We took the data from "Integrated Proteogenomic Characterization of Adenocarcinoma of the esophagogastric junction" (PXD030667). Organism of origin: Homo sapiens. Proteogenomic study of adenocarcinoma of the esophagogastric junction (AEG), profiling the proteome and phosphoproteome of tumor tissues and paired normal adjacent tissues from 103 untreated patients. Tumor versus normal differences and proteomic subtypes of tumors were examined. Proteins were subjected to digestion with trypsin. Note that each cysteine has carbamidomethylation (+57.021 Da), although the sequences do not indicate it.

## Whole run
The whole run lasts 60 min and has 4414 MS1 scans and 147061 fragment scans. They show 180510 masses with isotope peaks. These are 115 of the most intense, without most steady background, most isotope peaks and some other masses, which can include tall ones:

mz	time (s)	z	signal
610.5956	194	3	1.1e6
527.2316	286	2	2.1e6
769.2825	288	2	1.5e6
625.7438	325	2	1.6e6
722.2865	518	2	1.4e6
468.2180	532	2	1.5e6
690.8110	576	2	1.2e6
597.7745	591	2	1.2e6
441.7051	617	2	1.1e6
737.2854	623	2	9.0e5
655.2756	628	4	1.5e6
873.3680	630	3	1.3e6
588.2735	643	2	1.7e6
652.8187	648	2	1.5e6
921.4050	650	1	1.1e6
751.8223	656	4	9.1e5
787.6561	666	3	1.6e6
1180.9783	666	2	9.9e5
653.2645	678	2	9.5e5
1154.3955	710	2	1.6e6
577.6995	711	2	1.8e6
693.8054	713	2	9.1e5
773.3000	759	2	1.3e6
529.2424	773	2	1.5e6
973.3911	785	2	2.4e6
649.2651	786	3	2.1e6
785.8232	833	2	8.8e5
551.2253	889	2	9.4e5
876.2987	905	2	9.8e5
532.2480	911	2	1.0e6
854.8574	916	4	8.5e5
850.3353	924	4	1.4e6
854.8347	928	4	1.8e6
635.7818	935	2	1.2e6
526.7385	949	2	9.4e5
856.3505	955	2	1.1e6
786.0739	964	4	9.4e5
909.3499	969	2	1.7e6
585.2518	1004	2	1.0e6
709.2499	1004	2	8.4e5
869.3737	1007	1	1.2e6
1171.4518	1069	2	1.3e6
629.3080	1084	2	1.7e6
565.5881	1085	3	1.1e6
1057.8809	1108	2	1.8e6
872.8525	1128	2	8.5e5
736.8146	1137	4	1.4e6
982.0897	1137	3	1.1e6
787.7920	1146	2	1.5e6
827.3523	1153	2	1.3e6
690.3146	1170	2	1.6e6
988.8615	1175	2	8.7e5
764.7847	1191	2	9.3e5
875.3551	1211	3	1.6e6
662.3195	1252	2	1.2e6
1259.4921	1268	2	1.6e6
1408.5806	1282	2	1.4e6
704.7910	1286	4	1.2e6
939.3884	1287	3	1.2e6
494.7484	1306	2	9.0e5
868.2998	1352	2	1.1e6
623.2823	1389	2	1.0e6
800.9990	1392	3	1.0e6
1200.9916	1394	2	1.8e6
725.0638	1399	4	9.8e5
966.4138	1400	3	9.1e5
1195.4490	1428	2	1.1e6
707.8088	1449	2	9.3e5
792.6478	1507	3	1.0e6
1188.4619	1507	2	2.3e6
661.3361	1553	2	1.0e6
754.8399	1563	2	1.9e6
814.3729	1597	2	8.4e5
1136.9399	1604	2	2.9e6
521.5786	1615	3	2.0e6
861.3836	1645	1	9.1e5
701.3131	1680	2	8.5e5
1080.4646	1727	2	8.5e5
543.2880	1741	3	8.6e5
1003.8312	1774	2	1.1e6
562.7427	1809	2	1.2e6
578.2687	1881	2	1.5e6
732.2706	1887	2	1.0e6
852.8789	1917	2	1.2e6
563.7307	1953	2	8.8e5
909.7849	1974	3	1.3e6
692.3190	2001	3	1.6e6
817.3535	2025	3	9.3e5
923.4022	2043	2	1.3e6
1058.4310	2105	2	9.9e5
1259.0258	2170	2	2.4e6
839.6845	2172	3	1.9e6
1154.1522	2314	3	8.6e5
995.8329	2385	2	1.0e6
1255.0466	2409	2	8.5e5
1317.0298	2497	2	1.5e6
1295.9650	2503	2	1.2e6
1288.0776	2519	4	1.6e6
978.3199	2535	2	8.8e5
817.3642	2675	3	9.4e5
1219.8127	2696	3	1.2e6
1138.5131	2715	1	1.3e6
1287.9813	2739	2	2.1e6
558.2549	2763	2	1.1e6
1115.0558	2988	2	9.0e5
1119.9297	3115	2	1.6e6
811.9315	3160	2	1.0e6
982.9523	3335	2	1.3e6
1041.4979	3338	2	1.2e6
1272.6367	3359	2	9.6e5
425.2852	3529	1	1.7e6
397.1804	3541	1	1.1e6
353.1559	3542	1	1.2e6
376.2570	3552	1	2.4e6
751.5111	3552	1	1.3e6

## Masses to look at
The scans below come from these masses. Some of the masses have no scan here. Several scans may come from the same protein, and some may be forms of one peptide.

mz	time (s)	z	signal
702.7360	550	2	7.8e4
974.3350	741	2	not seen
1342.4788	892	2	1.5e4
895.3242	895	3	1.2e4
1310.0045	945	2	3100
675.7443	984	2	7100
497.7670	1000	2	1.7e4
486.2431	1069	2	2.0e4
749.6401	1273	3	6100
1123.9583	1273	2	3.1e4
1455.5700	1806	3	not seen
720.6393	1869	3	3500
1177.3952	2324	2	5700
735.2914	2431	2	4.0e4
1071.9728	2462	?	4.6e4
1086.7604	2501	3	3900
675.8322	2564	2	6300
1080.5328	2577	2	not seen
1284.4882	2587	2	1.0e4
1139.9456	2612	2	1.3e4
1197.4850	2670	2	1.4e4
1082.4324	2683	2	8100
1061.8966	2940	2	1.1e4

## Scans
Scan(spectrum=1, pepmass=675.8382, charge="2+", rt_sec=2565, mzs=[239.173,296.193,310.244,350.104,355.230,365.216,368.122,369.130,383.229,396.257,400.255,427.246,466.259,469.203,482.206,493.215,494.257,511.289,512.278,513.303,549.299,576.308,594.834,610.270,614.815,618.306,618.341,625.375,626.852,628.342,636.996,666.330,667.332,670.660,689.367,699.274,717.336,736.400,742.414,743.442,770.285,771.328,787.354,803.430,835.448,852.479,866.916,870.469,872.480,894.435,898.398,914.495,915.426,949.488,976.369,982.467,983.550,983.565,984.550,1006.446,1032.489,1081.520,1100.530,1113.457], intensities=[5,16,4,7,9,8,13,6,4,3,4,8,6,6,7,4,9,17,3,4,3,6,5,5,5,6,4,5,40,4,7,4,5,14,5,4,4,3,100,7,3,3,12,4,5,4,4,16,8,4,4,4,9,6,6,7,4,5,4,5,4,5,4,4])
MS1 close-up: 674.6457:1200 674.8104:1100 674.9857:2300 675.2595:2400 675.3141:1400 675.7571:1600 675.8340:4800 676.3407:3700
What each peak is:
- 368.122: b3
- 383.229: b4-98
- 511.289: b5-98
- 626.852: prec-98^2+
- 628.342: y5-17
- 667.332: prec-17^2+
- 736.400: b7-98
- 742.414: y6
- 852.479: y7-18
- 870.469: y7
- 983.565: y8
First choice: S[Phospho]LSLQPQLTQR [80%] / SLS[Phospho]LQPQLTQR [10%]
Same sequence; the site is what is uncertain.
Protein: Thromboxane A2 receptor (TBXA2R, P21731)

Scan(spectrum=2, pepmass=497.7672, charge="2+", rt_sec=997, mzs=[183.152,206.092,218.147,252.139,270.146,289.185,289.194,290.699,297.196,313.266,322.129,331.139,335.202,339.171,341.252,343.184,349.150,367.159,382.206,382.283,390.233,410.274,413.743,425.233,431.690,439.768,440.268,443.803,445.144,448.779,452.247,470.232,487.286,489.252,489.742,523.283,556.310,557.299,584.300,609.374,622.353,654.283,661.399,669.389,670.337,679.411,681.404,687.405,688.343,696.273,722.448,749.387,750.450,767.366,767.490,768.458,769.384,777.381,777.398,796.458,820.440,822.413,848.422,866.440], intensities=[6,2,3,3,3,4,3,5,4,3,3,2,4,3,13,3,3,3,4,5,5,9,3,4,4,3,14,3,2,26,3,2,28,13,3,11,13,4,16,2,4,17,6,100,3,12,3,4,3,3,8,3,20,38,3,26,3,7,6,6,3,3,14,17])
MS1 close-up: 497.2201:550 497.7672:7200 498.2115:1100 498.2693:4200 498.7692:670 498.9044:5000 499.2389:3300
What each peak is:
- 218.147: y2
- 270.146: internal-PTA
- 289.185: y3
- 335.202: y7-98^2+
- 341.252: b3
- 390.233: y4
- 410.274: b4-98
- 448.779: prec-98^2+
- 487.286: y5
- 489.252: prec-17^2+
- 556.310: y6-98
- 654.283: y6
- 669.389: y7-98
- 679.411: b7-98
- 688.343: b6-18
- 749.387: a7
- 750.450: b8-98
- 767.366: y7
- 768.458: y8-98
- 777.381: b7
- 848.422: b8
- 866.440: y8
First choice: KVLS[Phospho]PTAAK [99%]
Protein: Serine/threonine-protein phosphatase 1 regulatory subunit 10 (PPP1R10, Q96QC0)

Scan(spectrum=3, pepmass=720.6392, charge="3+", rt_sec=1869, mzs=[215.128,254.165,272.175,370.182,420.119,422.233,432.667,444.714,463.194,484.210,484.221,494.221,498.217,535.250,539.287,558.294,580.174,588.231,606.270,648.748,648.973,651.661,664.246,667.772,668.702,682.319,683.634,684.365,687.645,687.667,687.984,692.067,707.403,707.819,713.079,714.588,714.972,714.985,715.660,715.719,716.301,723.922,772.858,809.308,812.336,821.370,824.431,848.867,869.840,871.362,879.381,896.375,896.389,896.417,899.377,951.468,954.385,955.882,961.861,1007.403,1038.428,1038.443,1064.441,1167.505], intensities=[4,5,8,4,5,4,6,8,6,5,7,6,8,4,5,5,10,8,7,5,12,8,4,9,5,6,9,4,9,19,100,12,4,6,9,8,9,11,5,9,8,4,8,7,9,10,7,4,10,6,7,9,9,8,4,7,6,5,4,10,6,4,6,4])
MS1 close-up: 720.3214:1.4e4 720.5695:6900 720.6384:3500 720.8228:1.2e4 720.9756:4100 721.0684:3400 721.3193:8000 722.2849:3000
What each peak is:
- 254.165: b2
- 422.233: y3
- 432.667: b7^2+
- 484.210: b4
- 606.270: b11-98^2+
- 687.984: prec-98^3+
- 714.972: prec-17^3+
- 812.336: b14^2+
- 869.840: b15^2+
- 896.375: y15^2+
- 1007.403: b17^2+
First choice: RPDDGS[Phospho]REAMNNLSDFQK [50%] / RPDDGSREAMNNLS[Phospho]DFQK [40%]
Same sequence; the site is what is uncertain.
Protein: Delta-like protein 4 (DLL4, Q9NR61)

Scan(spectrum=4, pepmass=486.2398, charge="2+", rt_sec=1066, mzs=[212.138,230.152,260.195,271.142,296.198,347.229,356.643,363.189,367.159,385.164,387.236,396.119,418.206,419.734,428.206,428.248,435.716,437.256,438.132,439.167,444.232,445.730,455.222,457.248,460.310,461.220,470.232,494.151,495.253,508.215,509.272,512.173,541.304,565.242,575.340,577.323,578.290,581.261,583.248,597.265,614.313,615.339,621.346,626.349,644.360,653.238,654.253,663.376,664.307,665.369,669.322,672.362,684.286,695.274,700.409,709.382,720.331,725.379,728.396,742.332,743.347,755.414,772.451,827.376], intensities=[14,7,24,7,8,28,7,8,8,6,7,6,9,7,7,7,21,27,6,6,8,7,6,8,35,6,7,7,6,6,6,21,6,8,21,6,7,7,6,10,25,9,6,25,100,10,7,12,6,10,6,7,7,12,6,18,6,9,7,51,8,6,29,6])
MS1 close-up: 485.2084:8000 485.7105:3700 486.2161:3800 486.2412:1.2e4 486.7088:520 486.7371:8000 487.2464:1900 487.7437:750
What each peak is:
- 212.138: b2-18
- 230.152: b2
- 260.195: y2
- 347.229: y3
- 356.643: b6^2+
- 435.716: y7^2+
- 437.256: prec-98^2+
- 460.310: y4
- 512.173: b4
- 575.340: y5
- 614.313: b6-98
- 644.360: y6-98
- 742.332: y6
- 772.451: y7-98
First choice: TKS[Phospho]DLSLK [98%]
Protein: Two pore channel protein 1 (TPCN1, Q9ULQ1)

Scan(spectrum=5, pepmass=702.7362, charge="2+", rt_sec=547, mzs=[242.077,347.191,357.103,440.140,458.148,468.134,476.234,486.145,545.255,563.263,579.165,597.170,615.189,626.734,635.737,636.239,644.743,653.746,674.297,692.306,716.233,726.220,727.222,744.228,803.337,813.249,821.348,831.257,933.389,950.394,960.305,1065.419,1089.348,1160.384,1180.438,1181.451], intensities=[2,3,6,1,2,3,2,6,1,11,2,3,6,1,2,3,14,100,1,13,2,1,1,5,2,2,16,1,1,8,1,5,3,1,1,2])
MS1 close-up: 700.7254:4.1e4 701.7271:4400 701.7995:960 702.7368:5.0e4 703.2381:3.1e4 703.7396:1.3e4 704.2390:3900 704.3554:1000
What each peak is:
- 242.077: b3-98
- 347.191: y3
- 357.103: b4-98
- 476.234: y4
- 486.145: b5-98
- 545.255: y5-18
- 563.263: y5
- 615.189: b6-98
- 653.746: prec-98^2+
- 674.297: y6-18
- 692.306: y6
- 744.228: b7-98
- 803.337: y7-18
- 821.348: y7
- 831.257: b8-98
- 950.394: y8
- 960.305: b9-98
- 1065.419: y9
- 1089.348: b10-98
- 1160.384: b11-98
- 1180.438: y10
- 1181.451: y10 isotope
First choice: GS[Phospho]DDEEESEEAK [99%]
Protein: Elongation factor 1-beta (EEF1B2, P24534)

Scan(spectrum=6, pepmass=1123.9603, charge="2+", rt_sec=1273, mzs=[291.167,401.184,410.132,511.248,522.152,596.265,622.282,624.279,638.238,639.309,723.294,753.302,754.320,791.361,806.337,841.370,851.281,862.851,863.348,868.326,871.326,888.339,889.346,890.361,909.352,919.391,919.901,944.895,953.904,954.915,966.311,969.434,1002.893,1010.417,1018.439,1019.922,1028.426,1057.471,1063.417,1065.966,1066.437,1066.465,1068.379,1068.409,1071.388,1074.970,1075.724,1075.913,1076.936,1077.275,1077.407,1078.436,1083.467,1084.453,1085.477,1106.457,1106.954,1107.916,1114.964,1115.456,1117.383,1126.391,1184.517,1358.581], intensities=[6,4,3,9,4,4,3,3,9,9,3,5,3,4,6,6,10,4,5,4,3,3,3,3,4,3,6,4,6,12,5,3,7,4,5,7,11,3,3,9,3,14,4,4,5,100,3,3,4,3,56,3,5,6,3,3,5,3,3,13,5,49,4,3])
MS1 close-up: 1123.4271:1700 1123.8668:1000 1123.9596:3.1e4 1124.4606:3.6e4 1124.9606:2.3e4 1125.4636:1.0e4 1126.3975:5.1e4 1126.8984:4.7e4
What each peak is:
- 291.167: y3
- 410.132: b3
- 511.248: y5
- 622.282: y6-17
- 638.238: b5
- 639.309: y6
- 791.361: b7-98
- 841.370: y8
- 862.851: y17^2+
- 863.348: y17^2+ isotope
- 871.326: b7-18
- 888.339: b17-18^2+
- 889.346: b7
- 919.391: y18^2+
- 919.901: y18^2+ isotope
- 953.904: y19-98^2+
- 969.434: y9
- 1002.893: y19^2+
- 1018.439: y20-98^2+
- 1063.417: b9
- 1066.437: y11-17
- 1066.465: b10-98
- 1074.970: prec-98^2+
- 1083.467: y11
- 1114.964: prec-18^2+
- 1115.456: prec-17^2+
- 1184.517: y12
- 1358.581: y14
First choice: LES[Phospho]IDNHSSTGGQSDQGYGSK [99%]
Protein: Isoform 2 of DENN domain-containing protein 4C (DENND4C, Q5VZ89-7)

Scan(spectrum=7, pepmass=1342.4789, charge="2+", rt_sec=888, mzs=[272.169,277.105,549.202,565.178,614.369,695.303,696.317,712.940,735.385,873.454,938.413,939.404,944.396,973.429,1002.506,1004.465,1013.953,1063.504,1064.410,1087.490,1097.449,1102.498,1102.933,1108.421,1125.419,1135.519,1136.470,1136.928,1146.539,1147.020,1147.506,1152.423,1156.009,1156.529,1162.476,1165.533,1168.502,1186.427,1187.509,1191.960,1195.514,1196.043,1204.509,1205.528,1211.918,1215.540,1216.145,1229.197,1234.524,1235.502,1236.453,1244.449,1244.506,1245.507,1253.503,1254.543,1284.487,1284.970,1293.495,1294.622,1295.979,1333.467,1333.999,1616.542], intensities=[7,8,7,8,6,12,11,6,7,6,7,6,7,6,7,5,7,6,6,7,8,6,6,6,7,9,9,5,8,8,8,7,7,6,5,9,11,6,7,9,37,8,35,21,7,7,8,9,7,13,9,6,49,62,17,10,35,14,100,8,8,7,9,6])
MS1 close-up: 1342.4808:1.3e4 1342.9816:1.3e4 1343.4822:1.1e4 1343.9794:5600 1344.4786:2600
What each peak is:
- 272.169: y2
- 549.202: b5-98
- 614.369: y5
- 1136.470: b10-98
- 1168.502: y9
- 1293.495: prec-98^2+
- 1333.467: prec-18^2+
First choice: KSS[Phospho]PS[Phospho]KENESS[Phospho]DS[Phospho]EEEVSRPR [10%] / KS[Phospho]S[Phospho]PSKENESS[Phospho]DS[Phospho]EEEVSRPR [5%] / KSS[Phospho]PSKENES[Phospho]S[Phospho]DS[Phospho]EEEVSRPR [5%] / KSS[Phospho]PS[Phospho]KENES[Phospho]SDS[Phospho]EEEVSRPR [5%] / another sequence or form [75%]
Same sequence; the site is what is uncertain.
Protein: Nipped-B-like protein (NIPBL, Q6KC79), if the peptide is right

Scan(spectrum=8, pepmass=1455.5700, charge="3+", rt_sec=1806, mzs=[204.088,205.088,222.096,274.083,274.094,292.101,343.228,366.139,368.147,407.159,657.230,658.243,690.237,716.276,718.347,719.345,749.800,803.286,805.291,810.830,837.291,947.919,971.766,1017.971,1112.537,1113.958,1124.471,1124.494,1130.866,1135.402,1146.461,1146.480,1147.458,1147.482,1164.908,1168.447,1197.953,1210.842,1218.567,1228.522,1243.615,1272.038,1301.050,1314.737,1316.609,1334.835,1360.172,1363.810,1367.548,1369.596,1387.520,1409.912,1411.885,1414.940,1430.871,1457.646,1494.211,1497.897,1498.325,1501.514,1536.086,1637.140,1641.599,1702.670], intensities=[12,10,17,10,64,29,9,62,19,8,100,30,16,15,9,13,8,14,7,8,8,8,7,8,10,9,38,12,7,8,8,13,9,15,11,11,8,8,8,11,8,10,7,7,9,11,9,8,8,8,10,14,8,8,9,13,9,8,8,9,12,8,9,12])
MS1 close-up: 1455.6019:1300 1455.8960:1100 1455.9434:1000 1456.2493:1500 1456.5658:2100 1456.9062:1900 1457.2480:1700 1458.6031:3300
What each peak is: no assignments
First choice: no peptide assigned

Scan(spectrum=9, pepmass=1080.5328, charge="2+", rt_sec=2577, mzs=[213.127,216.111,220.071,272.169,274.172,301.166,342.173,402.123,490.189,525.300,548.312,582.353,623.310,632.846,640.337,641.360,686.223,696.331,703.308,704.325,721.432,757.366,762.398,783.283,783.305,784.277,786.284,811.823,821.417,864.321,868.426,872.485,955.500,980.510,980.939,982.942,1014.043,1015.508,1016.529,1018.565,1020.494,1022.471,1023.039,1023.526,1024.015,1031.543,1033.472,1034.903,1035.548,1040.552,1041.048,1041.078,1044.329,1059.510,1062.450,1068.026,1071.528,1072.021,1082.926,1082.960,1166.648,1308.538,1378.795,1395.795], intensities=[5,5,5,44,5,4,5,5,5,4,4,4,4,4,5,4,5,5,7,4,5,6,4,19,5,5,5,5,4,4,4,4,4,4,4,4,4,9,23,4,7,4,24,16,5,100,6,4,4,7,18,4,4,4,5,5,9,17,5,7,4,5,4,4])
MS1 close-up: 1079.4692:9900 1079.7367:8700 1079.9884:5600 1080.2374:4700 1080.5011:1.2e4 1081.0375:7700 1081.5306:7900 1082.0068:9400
What each peak is:
- 272.169: y2
- 301.166: b3
- 525.300: b10^2+
- 632.846: b12^2+
- 686.223: y5
- 721.432: b7
- 783.283: y6
- 1031.543: prec-98^2+
- 1071.528: prec-18^2+
- 1072.021: prec-17^2+
- 1308.538: y11-18
First choice: GSRPPLILQSQSLPCSS[Phospho]PR [80%] / another sequence or form [20%]
Protein: Nipped-B-like protein (NIPBL, Q6KC79), if the peptide is right

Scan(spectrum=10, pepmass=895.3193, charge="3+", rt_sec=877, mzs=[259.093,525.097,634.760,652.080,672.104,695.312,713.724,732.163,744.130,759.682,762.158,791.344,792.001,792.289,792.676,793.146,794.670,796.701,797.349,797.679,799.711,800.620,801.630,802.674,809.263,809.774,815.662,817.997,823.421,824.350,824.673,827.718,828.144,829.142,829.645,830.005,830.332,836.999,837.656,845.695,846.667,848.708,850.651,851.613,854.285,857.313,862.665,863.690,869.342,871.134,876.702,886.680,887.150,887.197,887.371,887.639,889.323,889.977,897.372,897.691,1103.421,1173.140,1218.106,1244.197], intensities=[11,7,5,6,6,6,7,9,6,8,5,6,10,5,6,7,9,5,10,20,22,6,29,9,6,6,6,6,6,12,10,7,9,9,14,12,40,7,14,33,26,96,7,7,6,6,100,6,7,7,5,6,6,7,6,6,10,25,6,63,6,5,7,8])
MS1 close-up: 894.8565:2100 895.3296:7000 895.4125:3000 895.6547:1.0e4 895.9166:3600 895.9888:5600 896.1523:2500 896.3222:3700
What each peak is:
- 695.312: b6
- 809.263: y12^2+
- 824.350: b7
- 862.665: prec-98^3+
- 889.323: prec-18^3+
First choice: KSS[Phospho]PSKENESS[Phospho]DS[Phospho]EEEVS[Phospho]RPR [10%] / KSS[Phospho]PSKENES[Phospho]S[Phospho]DSEEEVS[Phospho]RPR [5%] / KSS[Phospho]PSKENES[Phospho]SDS[Phospho]EEEVS[Phospho]RPR [5%] / KSS[Phospho]PSKENES[Phospho]S[Phospho]DS[Phospho]EEEVSRPR [5%] / another sequence or form [75%]
Same sequence; the site is what is uncertain.
Protein: Nipped-B-like protein (NIPBL, Q6KC79), if the peptide is right

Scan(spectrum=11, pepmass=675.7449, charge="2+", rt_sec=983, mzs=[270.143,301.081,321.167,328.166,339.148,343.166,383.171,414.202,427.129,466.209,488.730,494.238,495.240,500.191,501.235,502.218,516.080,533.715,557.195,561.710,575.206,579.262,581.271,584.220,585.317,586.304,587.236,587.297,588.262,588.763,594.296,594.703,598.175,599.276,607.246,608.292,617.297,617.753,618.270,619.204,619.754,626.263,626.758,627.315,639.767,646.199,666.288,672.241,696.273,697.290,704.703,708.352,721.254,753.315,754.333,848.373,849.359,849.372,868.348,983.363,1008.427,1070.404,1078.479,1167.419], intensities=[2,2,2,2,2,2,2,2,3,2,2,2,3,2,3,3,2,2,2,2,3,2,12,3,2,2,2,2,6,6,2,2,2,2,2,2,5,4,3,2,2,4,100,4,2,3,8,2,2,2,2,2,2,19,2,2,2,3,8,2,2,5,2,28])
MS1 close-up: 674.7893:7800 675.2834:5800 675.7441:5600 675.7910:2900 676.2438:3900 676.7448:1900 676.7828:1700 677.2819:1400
What each peak is:
- 270.143: b3-98
- 494.238: y4
- 581.271: y5
- 598.175: b5
- 619.204: y11^2+
- 626.758: prec-98^2+
- 672.241: b7-98
- 753.315: y7
- 868.348: y8
- 983.363: y9
- 1070.404: y10
First choice: LS[Phospho]SDDGDSSTMR [95%]
Protein: Nipped-B-like protein (NIPBL, Q6KC79)

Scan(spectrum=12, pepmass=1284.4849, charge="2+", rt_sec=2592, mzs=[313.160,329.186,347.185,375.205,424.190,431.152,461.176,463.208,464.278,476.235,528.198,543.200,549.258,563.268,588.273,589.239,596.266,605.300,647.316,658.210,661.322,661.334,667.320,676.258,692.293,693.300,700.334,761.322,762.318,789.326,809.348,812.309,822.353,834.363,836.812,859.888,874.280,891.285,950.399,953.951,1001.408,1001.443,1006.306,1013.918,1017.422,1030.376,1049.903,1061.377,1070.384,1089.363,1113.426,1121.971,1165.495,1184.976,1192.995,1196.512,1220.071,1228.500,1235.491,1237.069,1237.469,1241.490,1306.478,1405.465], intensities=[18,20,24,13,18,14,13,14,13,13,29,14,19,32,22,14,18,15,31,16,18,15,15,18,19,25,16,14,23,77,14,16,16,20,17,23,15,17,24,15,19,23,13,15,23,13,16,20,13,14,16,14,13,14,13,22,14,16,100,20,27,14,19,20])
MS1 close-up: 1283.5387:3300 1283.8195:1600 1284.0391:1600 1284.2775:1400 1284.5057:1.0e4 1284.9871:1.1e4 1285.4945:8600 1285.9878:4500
Relative to scan 5, the neutral mass is about 1163.50 Da heavier. Recurring here: that scan's y4, y5 and y8.
What each peak is:
- 329.186: y3-18
- 476.235: y4
- 543.200: b5-18
- 563.268: y5
- 789.326: b7
- 950.399: y8
- 1235.491: prec-98^2+
- 1306.478: y12-98
First choice: SKDDDDIDLFGS[Phospho]DDEEESEEAK [60%] / S[Phospho]KDDDDIDLFGSDDEEESEEAK [20%] / another sequence or form [20%]
Same sequence; the site is what is uncertain.
Protein: Elongation factor 1-beta (EEF1B2, P24534), if the peptide is right

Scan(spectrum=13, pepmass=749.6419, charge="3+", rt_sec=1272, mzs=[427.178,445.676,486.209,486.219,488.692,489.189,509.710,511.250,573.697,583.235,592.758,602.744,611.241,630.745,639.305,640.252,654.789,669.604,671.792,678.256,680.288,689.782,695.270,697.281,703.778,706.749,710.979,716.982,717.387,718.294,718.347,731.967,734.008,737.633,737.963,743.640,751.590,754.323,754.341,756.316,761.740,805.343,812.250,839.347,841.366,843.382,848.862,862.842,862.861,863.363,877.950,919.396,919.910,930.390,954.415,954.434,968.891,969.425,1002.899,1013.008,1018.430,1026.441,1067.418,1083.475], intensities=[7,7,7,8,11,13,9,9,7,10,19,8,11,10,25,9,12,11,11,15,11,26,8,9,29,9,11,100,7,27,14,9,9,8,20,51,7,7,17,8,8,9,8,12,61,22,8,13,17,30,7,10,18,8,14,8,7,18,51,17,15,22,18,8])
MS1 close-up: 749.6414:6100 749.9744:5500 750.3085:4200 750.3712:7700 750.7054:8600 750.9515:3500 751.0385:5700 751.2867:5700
The same neutral mass as scan 6, in a different charge state and at about the same time. The peaks in common include scan 6's y5, y6, y8, y9, y11, y17^2+, y18^2+ and y19^2+.
What each peak is:
- 488.692: b8^2+
- 489.189: b8^2+ isotope
- 511.250: y5
- 592.758: y12^2+
- 611.241: b11^2+
- 630.745: b12-18^2+
- 639.305: y6
- 654.789: b13-98^2+
- 695.270: b13-17^2+
- 703.778: b13^2+
- 716.982: prec-98^3+
- 743.640: prec-18^3+
- 754.341: y7
- 805.343: y16^2+
- 841.366: y8
- 862.861: y17^2+
- 863.363: y17^2+ isotope
- 919.396: y18^2+
- 969.425: y9
- 1002.899: y19^2+
- 1018.430: y20-98^2+
- 1026.441: y10
- 1067.418: y20^2+
- 1083.475: y11
First choice: LES[Phospho]IDNHSSTGGQSDQGYGSK [90%]
Protein: Isoform 2 of DENN domain-containing protein 4C (DENND4C, Q5VZ89-7)

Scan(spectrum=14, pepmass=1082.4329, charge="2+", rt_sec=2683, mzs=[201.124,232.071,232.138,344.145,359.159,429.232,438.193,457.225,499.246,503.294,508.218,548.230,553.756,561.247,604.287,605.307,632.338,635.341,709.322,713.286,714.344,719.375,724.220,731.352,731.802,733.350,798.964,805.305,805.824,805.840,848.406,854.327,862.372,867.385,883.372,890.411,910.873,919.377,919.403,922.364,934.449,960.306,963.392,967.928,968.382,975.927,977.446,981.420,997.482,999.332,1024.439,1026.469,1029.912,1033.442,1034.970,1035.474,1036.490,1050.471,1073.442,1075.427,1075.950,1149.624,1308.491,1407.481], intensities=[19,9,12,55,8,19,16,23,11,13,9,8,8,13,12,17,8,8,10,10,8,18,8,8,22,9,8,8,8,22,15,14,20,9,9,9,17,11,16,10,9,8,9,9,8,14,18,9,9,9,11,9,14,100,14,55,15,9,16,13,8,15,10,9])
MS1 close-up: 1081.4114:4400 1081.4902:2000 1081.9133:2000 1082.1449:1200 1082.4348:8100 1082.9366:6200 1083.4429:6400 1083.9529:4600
What each peak is:
- 201.124: a2
- 344.145: b3
- 429.232: a4
- 457.225: b4
- 503.294: y4
- 553.756: y9^2+
- 604.287: b5
- 632.338: y5
- 719.375: y6
- 731.802: y13-98^2+
- 848.406: y7
- 854.327: y14^2+
- 910.873: y15^2+
- 919.377: y16-98^2+
- 968.382: y16^2+
- 975.927: y17-98^2+
- 977.446: y8
- 1033.442: prec-98^2+
- 1073.442: prec-18^2+
First choice: DIDLFGS[Phospho]DDEEESEEAKR [99%]
Protein: Elongation factor 1-beta (EEF1B2, P24534)

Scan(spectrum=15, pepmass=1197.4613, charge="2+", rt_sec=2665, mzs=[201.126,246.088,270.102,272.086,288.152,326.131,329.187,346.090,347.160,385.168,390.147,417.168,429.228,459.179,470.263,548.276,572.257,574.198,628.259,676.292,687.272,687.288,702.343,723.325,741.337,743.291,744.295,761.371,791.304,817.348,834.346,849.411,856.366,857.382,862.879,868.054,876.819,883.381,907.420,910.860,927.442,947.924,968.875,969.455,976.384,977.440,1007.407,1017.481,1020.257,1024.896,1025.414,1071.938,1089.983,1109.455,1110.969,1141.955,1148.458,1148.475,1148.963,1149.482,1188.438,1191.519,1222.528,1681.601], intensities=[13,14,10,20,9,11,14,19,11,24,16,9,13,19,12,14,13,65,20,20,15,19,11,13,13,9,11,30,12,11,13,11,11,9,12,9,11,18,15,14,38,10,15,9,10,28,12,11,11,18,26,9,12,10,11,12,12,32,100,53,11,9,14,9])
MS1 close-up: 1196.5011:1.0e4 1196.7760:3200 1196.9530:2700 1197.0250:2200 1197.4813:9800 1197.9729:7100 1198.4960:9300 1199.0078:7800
Compared with scan 14, the neutral mass is about 230.06 Da heavier. The peaks in common include scan 14's y8 and y15^2+. Moved by the same mass: scan 14's b3 to 574.198 (b5 here), b4 to 687.288 (b6 here), b5 to 834.346 (b7 here).
What each peak is:
- 346.090: b3
- 459.179: b4
- 574.198: b5
- 687.288: b6
- 702.343: y6-17
- 834.346: b7
- 910.860: y15^2+
- 977.440: y8
- 1148.475: prec-98^2+
- 1188.438: prec-18^2+
First choice: DDDIDLFGS[Phospho]DDEEESEEAKR [50%] / another sequence or form [50%]
Protein: Elongation factor 1-beta (EEF1B2, P24534), if the peptide is right

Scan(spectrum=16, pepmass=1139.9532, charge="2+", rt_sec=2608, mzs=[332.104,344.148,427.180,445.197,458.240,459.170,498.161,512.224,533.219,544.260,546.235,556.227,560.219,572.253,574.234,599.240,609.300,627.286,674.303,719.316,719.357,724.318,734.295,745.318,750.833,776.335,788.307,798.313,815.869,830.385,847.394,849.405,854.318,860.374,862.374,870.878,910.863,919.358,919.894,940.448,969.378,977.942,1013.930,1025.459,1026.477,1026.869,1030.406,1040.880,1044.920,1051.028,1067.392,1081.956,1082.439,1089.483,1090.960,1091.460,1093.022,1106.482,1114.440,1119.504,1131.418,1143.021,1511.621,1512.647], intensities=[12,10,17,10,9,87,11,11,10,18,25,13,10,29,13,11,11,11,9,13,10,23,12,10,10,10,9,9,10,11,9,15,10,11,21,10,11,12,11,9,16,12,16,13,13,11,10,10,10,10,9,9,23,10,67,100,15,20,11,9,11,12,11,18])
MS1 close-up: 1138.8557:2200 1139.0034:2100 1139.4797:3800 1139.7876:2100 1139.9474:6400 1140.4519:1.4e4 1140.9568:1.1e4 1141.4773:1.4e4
Against scan 14, this peptide measures about 115.04 Da heavier. The peaks in common include that scan's y14^2+ and y15^2+. Shifted by that mass: that scan's b4 to 572.253 (b5 here), b5 to 719.316 (b6 here).
What each peak is:
- 344.148: b3
- 459.170: b4
- 544.260: a5
- 572.253: b5
- 719.316: b6
- 719.357: y6
- 776.335: b7
- 830.385: y7-18
- 854.318: y14^2+
- 910.863: y15^2+
- 1082.439: y18^2+
- 1089.483: y9-17
- 1090.960: prec-98^2+
- 1091.460: prec-98^2+ isotope
- 1106.482: y9
- 1131.418: prec-17^2+
First choice: DDIDLFGS[Phospho]DDEEESEEAKR [80%] / another sequence or form [20%]
Protein: Elongation factor 1-beta (EEF1B2, P24534), if the peptide is right

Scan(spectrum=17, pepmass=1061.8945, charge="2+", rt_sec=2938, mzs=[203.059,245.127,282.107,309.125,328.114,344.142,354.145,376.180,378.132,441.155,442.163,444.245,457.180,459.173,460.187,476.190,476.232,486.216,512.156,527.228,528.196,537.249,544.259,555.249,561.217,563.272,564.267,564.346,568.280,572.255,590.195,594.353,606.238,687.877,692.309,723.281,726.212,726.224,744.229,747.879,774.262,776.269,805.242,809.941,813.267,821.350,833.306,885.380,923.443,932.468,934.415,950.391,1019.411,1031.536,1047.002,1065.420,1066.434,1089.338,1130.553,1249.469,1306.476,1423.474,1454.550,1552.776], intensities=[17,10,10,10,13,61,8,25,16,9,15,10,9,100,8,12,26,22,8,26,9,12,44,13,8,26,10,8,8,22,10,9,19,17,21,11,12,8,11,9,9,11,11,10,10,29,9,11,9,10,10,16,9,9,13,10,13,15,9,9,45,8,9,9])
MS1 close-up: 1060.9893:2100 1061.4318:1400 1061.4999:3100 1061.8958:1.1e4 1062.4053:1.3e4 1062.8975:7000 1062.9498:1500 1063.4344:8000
Relative to scan 5, the neutral mass is about 718.32 Da heavier. Recurring here: that scan's y4, y5, y6, y7, y8 and y9.
What each peak is:
- 344.142: b3
- 459.173: b4
- 476.232: y4
- 544.259: a5
- 563.272: y5
- 572.255: b5
- 692.309: y6
- 776.269: y13^2+
- 821.350: y7
- 950.391: y8
- 1065.420: y9
- 1249.469: y11-98
First choice: DDIDLFGS[Phospho]DDEEESEEAK [99%]
Protein: Elongation factor 1-beta (EEF1B2, P24534)

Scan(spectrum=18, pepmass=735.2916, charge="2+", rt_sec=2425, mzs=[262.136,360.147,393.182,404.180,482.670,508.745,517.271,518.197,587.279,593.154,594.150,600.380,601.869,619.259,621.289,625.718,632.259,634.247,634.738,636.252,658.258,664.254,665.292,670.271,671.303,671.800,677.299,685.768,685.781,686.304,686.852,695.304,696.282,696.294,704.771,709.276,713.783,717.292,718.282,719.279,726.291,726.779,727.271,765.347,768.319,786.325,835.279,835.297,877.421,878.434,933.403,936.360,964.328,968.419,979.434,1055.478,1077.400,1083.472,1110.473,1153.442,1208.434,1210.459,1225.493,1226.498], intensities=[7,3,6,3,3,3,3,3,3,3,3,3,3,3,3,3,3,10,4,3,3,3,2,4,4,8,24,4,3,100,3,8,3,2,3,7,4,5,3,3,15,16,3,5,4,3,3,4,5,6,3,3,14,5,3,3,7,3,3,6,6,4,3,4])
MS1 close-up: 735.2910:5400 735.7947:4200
What each peak is:
- 262.136: y2
- 634.247: y10^2+
- 1208.434: b10
- 1210.459: y9
- 1225.493: b11-98
- 1226.498: b11-98 isotope
First choice: AMGIMDKLS[Phospho]T[Phospho]DK [40%] / another sequence or form [60%]
Protein: Nipped-B-like protein (NIPBL, Q6KC79), if the peptide is right

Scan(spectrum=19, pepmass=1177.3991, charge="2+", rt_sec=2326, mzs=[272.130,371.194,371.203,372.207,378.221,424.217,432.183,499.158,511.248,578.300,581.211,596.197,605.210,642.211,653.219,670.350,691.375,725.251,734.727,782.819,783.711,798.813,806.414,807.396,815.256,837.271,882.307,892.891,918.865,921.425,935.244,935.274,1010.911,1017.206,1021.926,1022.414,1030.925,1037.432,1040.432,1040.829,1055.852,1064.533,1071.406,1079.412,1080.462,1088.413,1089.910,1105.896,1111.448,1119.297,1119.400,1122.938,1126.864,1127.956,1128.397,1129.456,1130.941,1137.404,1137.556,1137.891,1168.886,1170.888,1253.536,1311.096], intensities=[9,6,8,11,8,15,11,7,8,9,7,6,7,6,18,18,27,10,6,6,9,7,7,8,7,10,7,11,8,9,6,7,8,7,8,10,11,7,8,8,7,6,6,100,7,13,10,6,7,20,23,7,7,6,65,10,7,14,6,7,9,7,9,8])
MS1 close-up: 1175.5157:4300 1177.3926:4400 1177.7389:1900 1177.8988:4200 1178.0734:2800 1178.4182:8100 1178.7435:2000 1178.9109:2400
What each peak is:
- 371.203: b3
- 578.300: y5
- 653.219: b5
- 691.375: y6
- 806.414: y7
- 837.271: b7-98
- 921.425: y8
- 935.244: b7
- 1119.297: b9-98
- 1128.397: prec-98^2+
- 1168.886: prec-17^2+
First choice: RVDS[Phospho]DS[Phospho]DS[Phospho]DSEDDINSVMK [80%] / RVDS[Phospho]DS[Phospho]DSDS[Phospho]EDDINSVMK [5%] / another sequence or form [15%]
Same sequence; the site is what is uncertain.
Protein: Nipped-B-like protein (NIPBL, Q6KC79)

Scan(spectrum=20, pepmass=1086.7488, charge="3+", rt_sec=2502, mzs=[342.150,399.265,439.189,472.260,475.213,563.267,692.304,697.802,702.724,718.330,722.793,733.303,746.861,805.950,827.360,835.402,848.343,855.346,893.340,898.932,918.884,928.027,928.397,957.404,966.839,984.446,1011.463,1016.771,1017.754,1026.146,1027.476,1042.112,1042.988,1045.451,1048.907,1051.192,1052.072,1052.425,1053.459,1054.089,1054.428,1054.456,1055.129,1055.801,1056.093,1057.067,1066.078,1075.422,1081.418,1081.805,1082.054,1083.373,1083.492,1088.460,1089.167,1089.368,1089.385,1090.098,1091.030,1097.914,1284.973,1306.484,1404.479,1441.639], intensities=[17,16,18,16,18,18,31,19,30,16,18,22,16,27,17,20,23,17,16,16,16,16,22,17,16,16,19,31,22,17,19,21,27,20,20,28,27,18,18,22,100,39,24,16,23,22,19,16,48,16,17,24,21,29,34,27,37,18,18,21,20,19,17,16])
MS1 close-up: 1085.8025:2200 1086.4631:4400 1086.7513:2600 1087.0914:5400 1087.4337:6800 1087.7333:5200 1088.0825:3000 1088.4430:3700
What each peak is:
- 475.213: b6
- 563.267: y5
- 692.304: y6
- 702.724: y12^2+
- 918.884: b18-18^2+
- 1054.089: prec-98^3+
- 1306.484: y12-98
- 1404.479: y12
First choice: TTGSGATDSKDDDDIDLFGS[Phospho]DDEEESEEAK [50%] / another sequence or form [50%]
Protein: Elongation factor 1-beta (EEF1B2, P24534), if the peptide is right

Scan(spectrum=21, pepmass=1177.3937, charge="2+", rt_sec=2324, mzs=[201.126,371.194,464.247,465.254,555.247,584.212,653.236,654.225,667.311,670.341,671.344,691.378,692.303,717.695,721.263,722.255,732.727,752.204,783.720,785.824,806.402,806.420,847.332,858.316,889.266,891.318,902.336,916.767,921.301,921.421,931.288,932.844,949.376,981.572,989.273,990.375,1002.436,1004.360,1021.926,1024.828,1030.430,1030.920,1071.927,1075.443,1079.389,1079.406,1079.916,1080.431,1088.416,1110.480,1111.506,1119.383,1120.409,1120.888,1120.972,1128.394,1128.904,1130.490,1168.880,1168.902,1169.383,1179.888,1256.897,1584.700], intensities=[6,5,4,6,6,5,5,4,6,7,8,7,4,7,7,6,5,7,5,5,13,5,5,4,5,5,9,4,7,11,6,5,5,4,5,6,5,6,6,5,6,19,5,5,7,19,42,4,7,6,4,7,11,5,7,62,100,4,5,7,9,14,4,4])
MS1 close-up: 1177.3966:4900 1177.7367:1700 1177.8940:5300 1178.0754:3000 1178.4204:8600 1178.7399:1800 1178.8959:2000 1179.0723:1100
What each peak is:
- 371.194: b3
- 464.247: y4
- 555.247: b5-98
- 653.236: b5
- 691.378: y6
- 722.255: b6-98
- 806.402: y7
- 921.421: y8
- 989.273: b16^2+
- 1128.394: prec-98^2+
- 1128.904: prec-98^2+ isotope
- 1168.880: prec-17^2+
- 1169.383: prec-17^2+ isotope
First choice: RVDS[Phospho]DS[Phospho]DS[Phospho]DSEDDINSVMK [55%] / RVDS[Phospho]DS[Phospho]DSDS[Phospho]EDDINSVMK [20%] / RVDS[Phospho]DSDS[Phospho]DS[Phospho]EDDINSVMK [5%] / another sequence or form [20%]
Same sequence; the site is what is uncertain.
Protein: Nipped-B-like protein (NIPBL, Q6KC79), if the peptide is right

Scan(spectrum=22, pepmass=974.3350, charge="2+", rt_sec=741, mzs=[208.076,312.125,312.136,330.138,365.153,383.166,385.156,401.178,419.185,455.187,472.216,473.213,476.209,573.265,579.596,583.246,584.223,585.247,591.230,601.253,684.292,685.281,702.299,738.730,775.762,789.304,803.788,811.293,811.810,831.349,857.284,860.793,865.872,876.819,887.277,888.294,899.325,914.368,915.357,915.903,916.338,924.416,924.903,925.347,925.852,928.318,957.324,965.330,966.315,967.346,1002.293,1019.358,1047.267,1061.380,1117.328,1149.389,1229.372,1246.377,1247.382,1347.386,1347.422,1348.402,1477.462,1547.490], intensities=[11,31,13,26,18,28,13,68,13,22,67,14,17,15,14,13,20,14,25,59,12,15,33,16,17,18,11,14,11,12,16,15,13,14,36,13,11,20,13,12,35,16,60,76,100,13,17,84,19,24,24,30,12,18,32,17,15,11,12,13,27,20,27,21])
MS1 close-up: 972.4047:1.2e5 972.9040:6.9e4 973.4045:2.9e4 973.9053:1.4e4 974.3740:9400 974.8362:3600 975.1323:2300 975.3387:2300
What each peak is:
- 312.125: b3-18
- 330.138: b3
- 383.166: b4-18
- 401.178: b4
- 419.185: y3
- 455.187: b5-17
- 472.216: b5
- 476.209: y4
- 583.246: b6-18
- 584.223: b6-17
- 591.230: y5
- 601.253: b6
- 684.292: b7-18
- 685.281: b7-17
- 702.299: b7
- 738.730: y12^2+
- 789.304: y7-98
- 811.293: y15-98^2+
- 831.349: b8
- 887.277: y7
- 925.347: prec-98^2+
- 925.852: prec-98^2+ isotope
- 965.330: prec-18^2+
- 1002.293: y8
- 1019.358: y9-98
- 1061.380: b10
- 1117.328: y9
- 1229.372: y10-17
- 1246.377: y10
- 1247.382: y10 isotope
- 1347.422: y11
- 1547.490: y13
First choice: NNTAAETEDDES[Phospho]DGEDR [99%]
Protein: Nipped-B-like protein (NIPBL, Q6KC79)

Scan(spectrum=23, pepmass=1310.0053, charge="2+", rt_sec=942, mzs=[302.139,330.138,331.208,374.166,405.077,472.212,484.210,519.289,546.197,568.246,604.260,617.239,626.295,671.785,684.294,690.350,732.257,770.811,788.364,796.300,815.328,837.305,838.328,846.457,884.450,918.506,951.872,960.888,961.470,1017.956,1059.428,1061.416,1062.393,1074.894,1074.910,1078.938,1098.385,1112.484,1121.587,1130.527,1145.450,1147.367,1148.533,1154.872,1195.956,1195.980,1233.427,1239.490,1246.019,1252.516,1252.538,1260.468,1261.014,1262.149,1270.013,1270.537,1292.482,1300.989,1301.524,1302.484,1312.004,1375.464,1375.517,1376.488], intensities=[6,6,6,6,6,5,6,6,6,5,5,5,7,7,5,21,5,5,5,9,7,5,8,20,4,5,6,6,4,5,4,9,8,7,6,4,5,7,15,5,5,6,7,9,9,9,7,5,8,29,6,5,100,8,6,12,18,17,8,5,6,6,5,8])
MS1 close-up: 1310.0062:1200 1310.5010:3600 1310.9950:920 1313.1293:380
What each peak is:
- 330.138: b3
- 331.208: y3
- 472.212: b5
- 519.289: y5
- 684.294: b7-18
- 690.350: y8
- 770.811: y15-18^2+
- 846.457: y9
- 960.888: y19-98^2+
- 961.470: y10
- 1061.416: b10
- 1130.527: y12-17
- 1145.450: y22^2+
- 1195.956: y23^2+
- 1261.014: prec-98^2+
- 1300.989: prec-18^2+
First choice: NNTAAETEDDES[Phospho]DGEDRGGGTSGVR [65%] / NNTAAET[Phospho]EDDESDGEDRGGGTSGVR [20%]
Same sequence; the site is what is uncertain.
Protein: a variant or close relative of Nipped-B-like protein (NIPBL, Q6KC79)

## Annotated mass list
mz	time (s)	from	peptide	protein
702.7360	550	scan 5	GS[Phospho]DDEEESEEAK	EEF1B2
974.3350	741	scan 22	NNTAAETEDDES[Phospho]DGEDR	NIPBL
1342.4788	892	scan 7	KSS[Phospho]PS[Phospho]KENESS[Phospho]DS[Phospho]EEEVSRPR (only a guess)	NIPBL, if the peptide is right
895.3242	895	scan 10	KSS[Phospho]PSKENESS[Phospho]DS[Phospho]EEEVS[Phospho]RPR (only a guess)	NIPBL, if the peptide is right
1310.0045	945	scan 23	NNTAAETEDDES[Phospho]DGEDRGGGTSGVR (site uncertain)	a variant or close relative of NIPBL
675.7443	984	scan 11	LS[Phospho]SDDGDSSTMR	NIPBL
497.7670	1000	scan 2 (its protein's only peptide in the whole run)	KVLS[Phospho]PTAAK	PPP1R10 (rests on one peptide)
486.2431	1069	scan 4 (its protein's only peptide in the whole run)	TKS[Phospho]DLSLK	TPCN1 (rests on one peptide)
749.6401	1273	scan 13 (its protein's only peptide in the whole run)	LES[Phospho]IDNHSSTGGQSDQGYGSK	DENND4C (rests on one peptide)
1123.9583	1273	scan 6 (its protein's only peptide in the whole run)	LES[Phospho]IDNHSSTGGQSDQGYGSK	DENND4C (rests on one peptide)
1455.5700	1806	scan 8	not assigned	-
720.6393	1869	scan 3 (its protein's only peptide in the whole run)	RPDDGS[Phospho]REAMNNLSDFQK (site uncertain)	DLL4 (rests on one peptide)
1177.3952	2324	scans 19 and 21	RVDS[Phospho]DS[Phospho]DS[Phospho]DSEDDINSVMK (site uncertain)	NIPBL
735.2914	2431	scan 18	AMGIMDKLS[Phospho]T[Phospho]DK (only a guess)	NIPBL, if the peptide is right
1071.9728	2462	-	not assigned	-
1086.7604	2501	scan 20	TTGSGATDSKDDDDIDLFGS[Phospho]DDEEESEEAK (uncertain)	EEF1B2, if the peptide is right
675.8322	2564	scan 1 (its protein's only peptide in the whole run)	S[Phospho]LSLQPQLTQR (site uncertain)	TBXA2R (rests on one peptide)
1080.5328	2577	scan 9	GSRPPLILQSQSLPCSS[Phospho]PR (uncertain)	NIPBL, if the peptide is right
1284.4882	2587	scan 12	SKDDDDIDLFGS[Phospho]DDEEESEEAK (uncertain)	EEF1B2, if the peptide is right
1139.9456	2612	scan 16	DDIDLFGS[Phospho]DDEEESEEAKR (uncertain)	EEF1B2, if the peptide is right
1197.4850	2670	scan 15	DDDIDLFGS[Phospho]DDEEESEEAKR (uncertain)	EEF1B2, if the peptide is right
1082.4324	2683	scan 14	DIDLFGS[Phospho]DDEEESEEAKR	EEF1B2
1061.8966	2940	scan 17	DDIDLFGS[Phospho]DDEEESEEAK	EEF1B2

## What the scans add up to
- Scans 5, 14 and 17: 3 peptides of Elongation factor 1-beta (EEF1B2, P24534). These scans cover residues 99-117 of its 225 residues. Scans 12, 15, 16 and 20 may belong here too.
- Scans 11, 19, 22 and 23: 4 peptides of Nipped-B-like protein (NIPBL, Q6KC79) or of its close relatives. Scans 7, 9, 10, 18 and 21 may belong here too.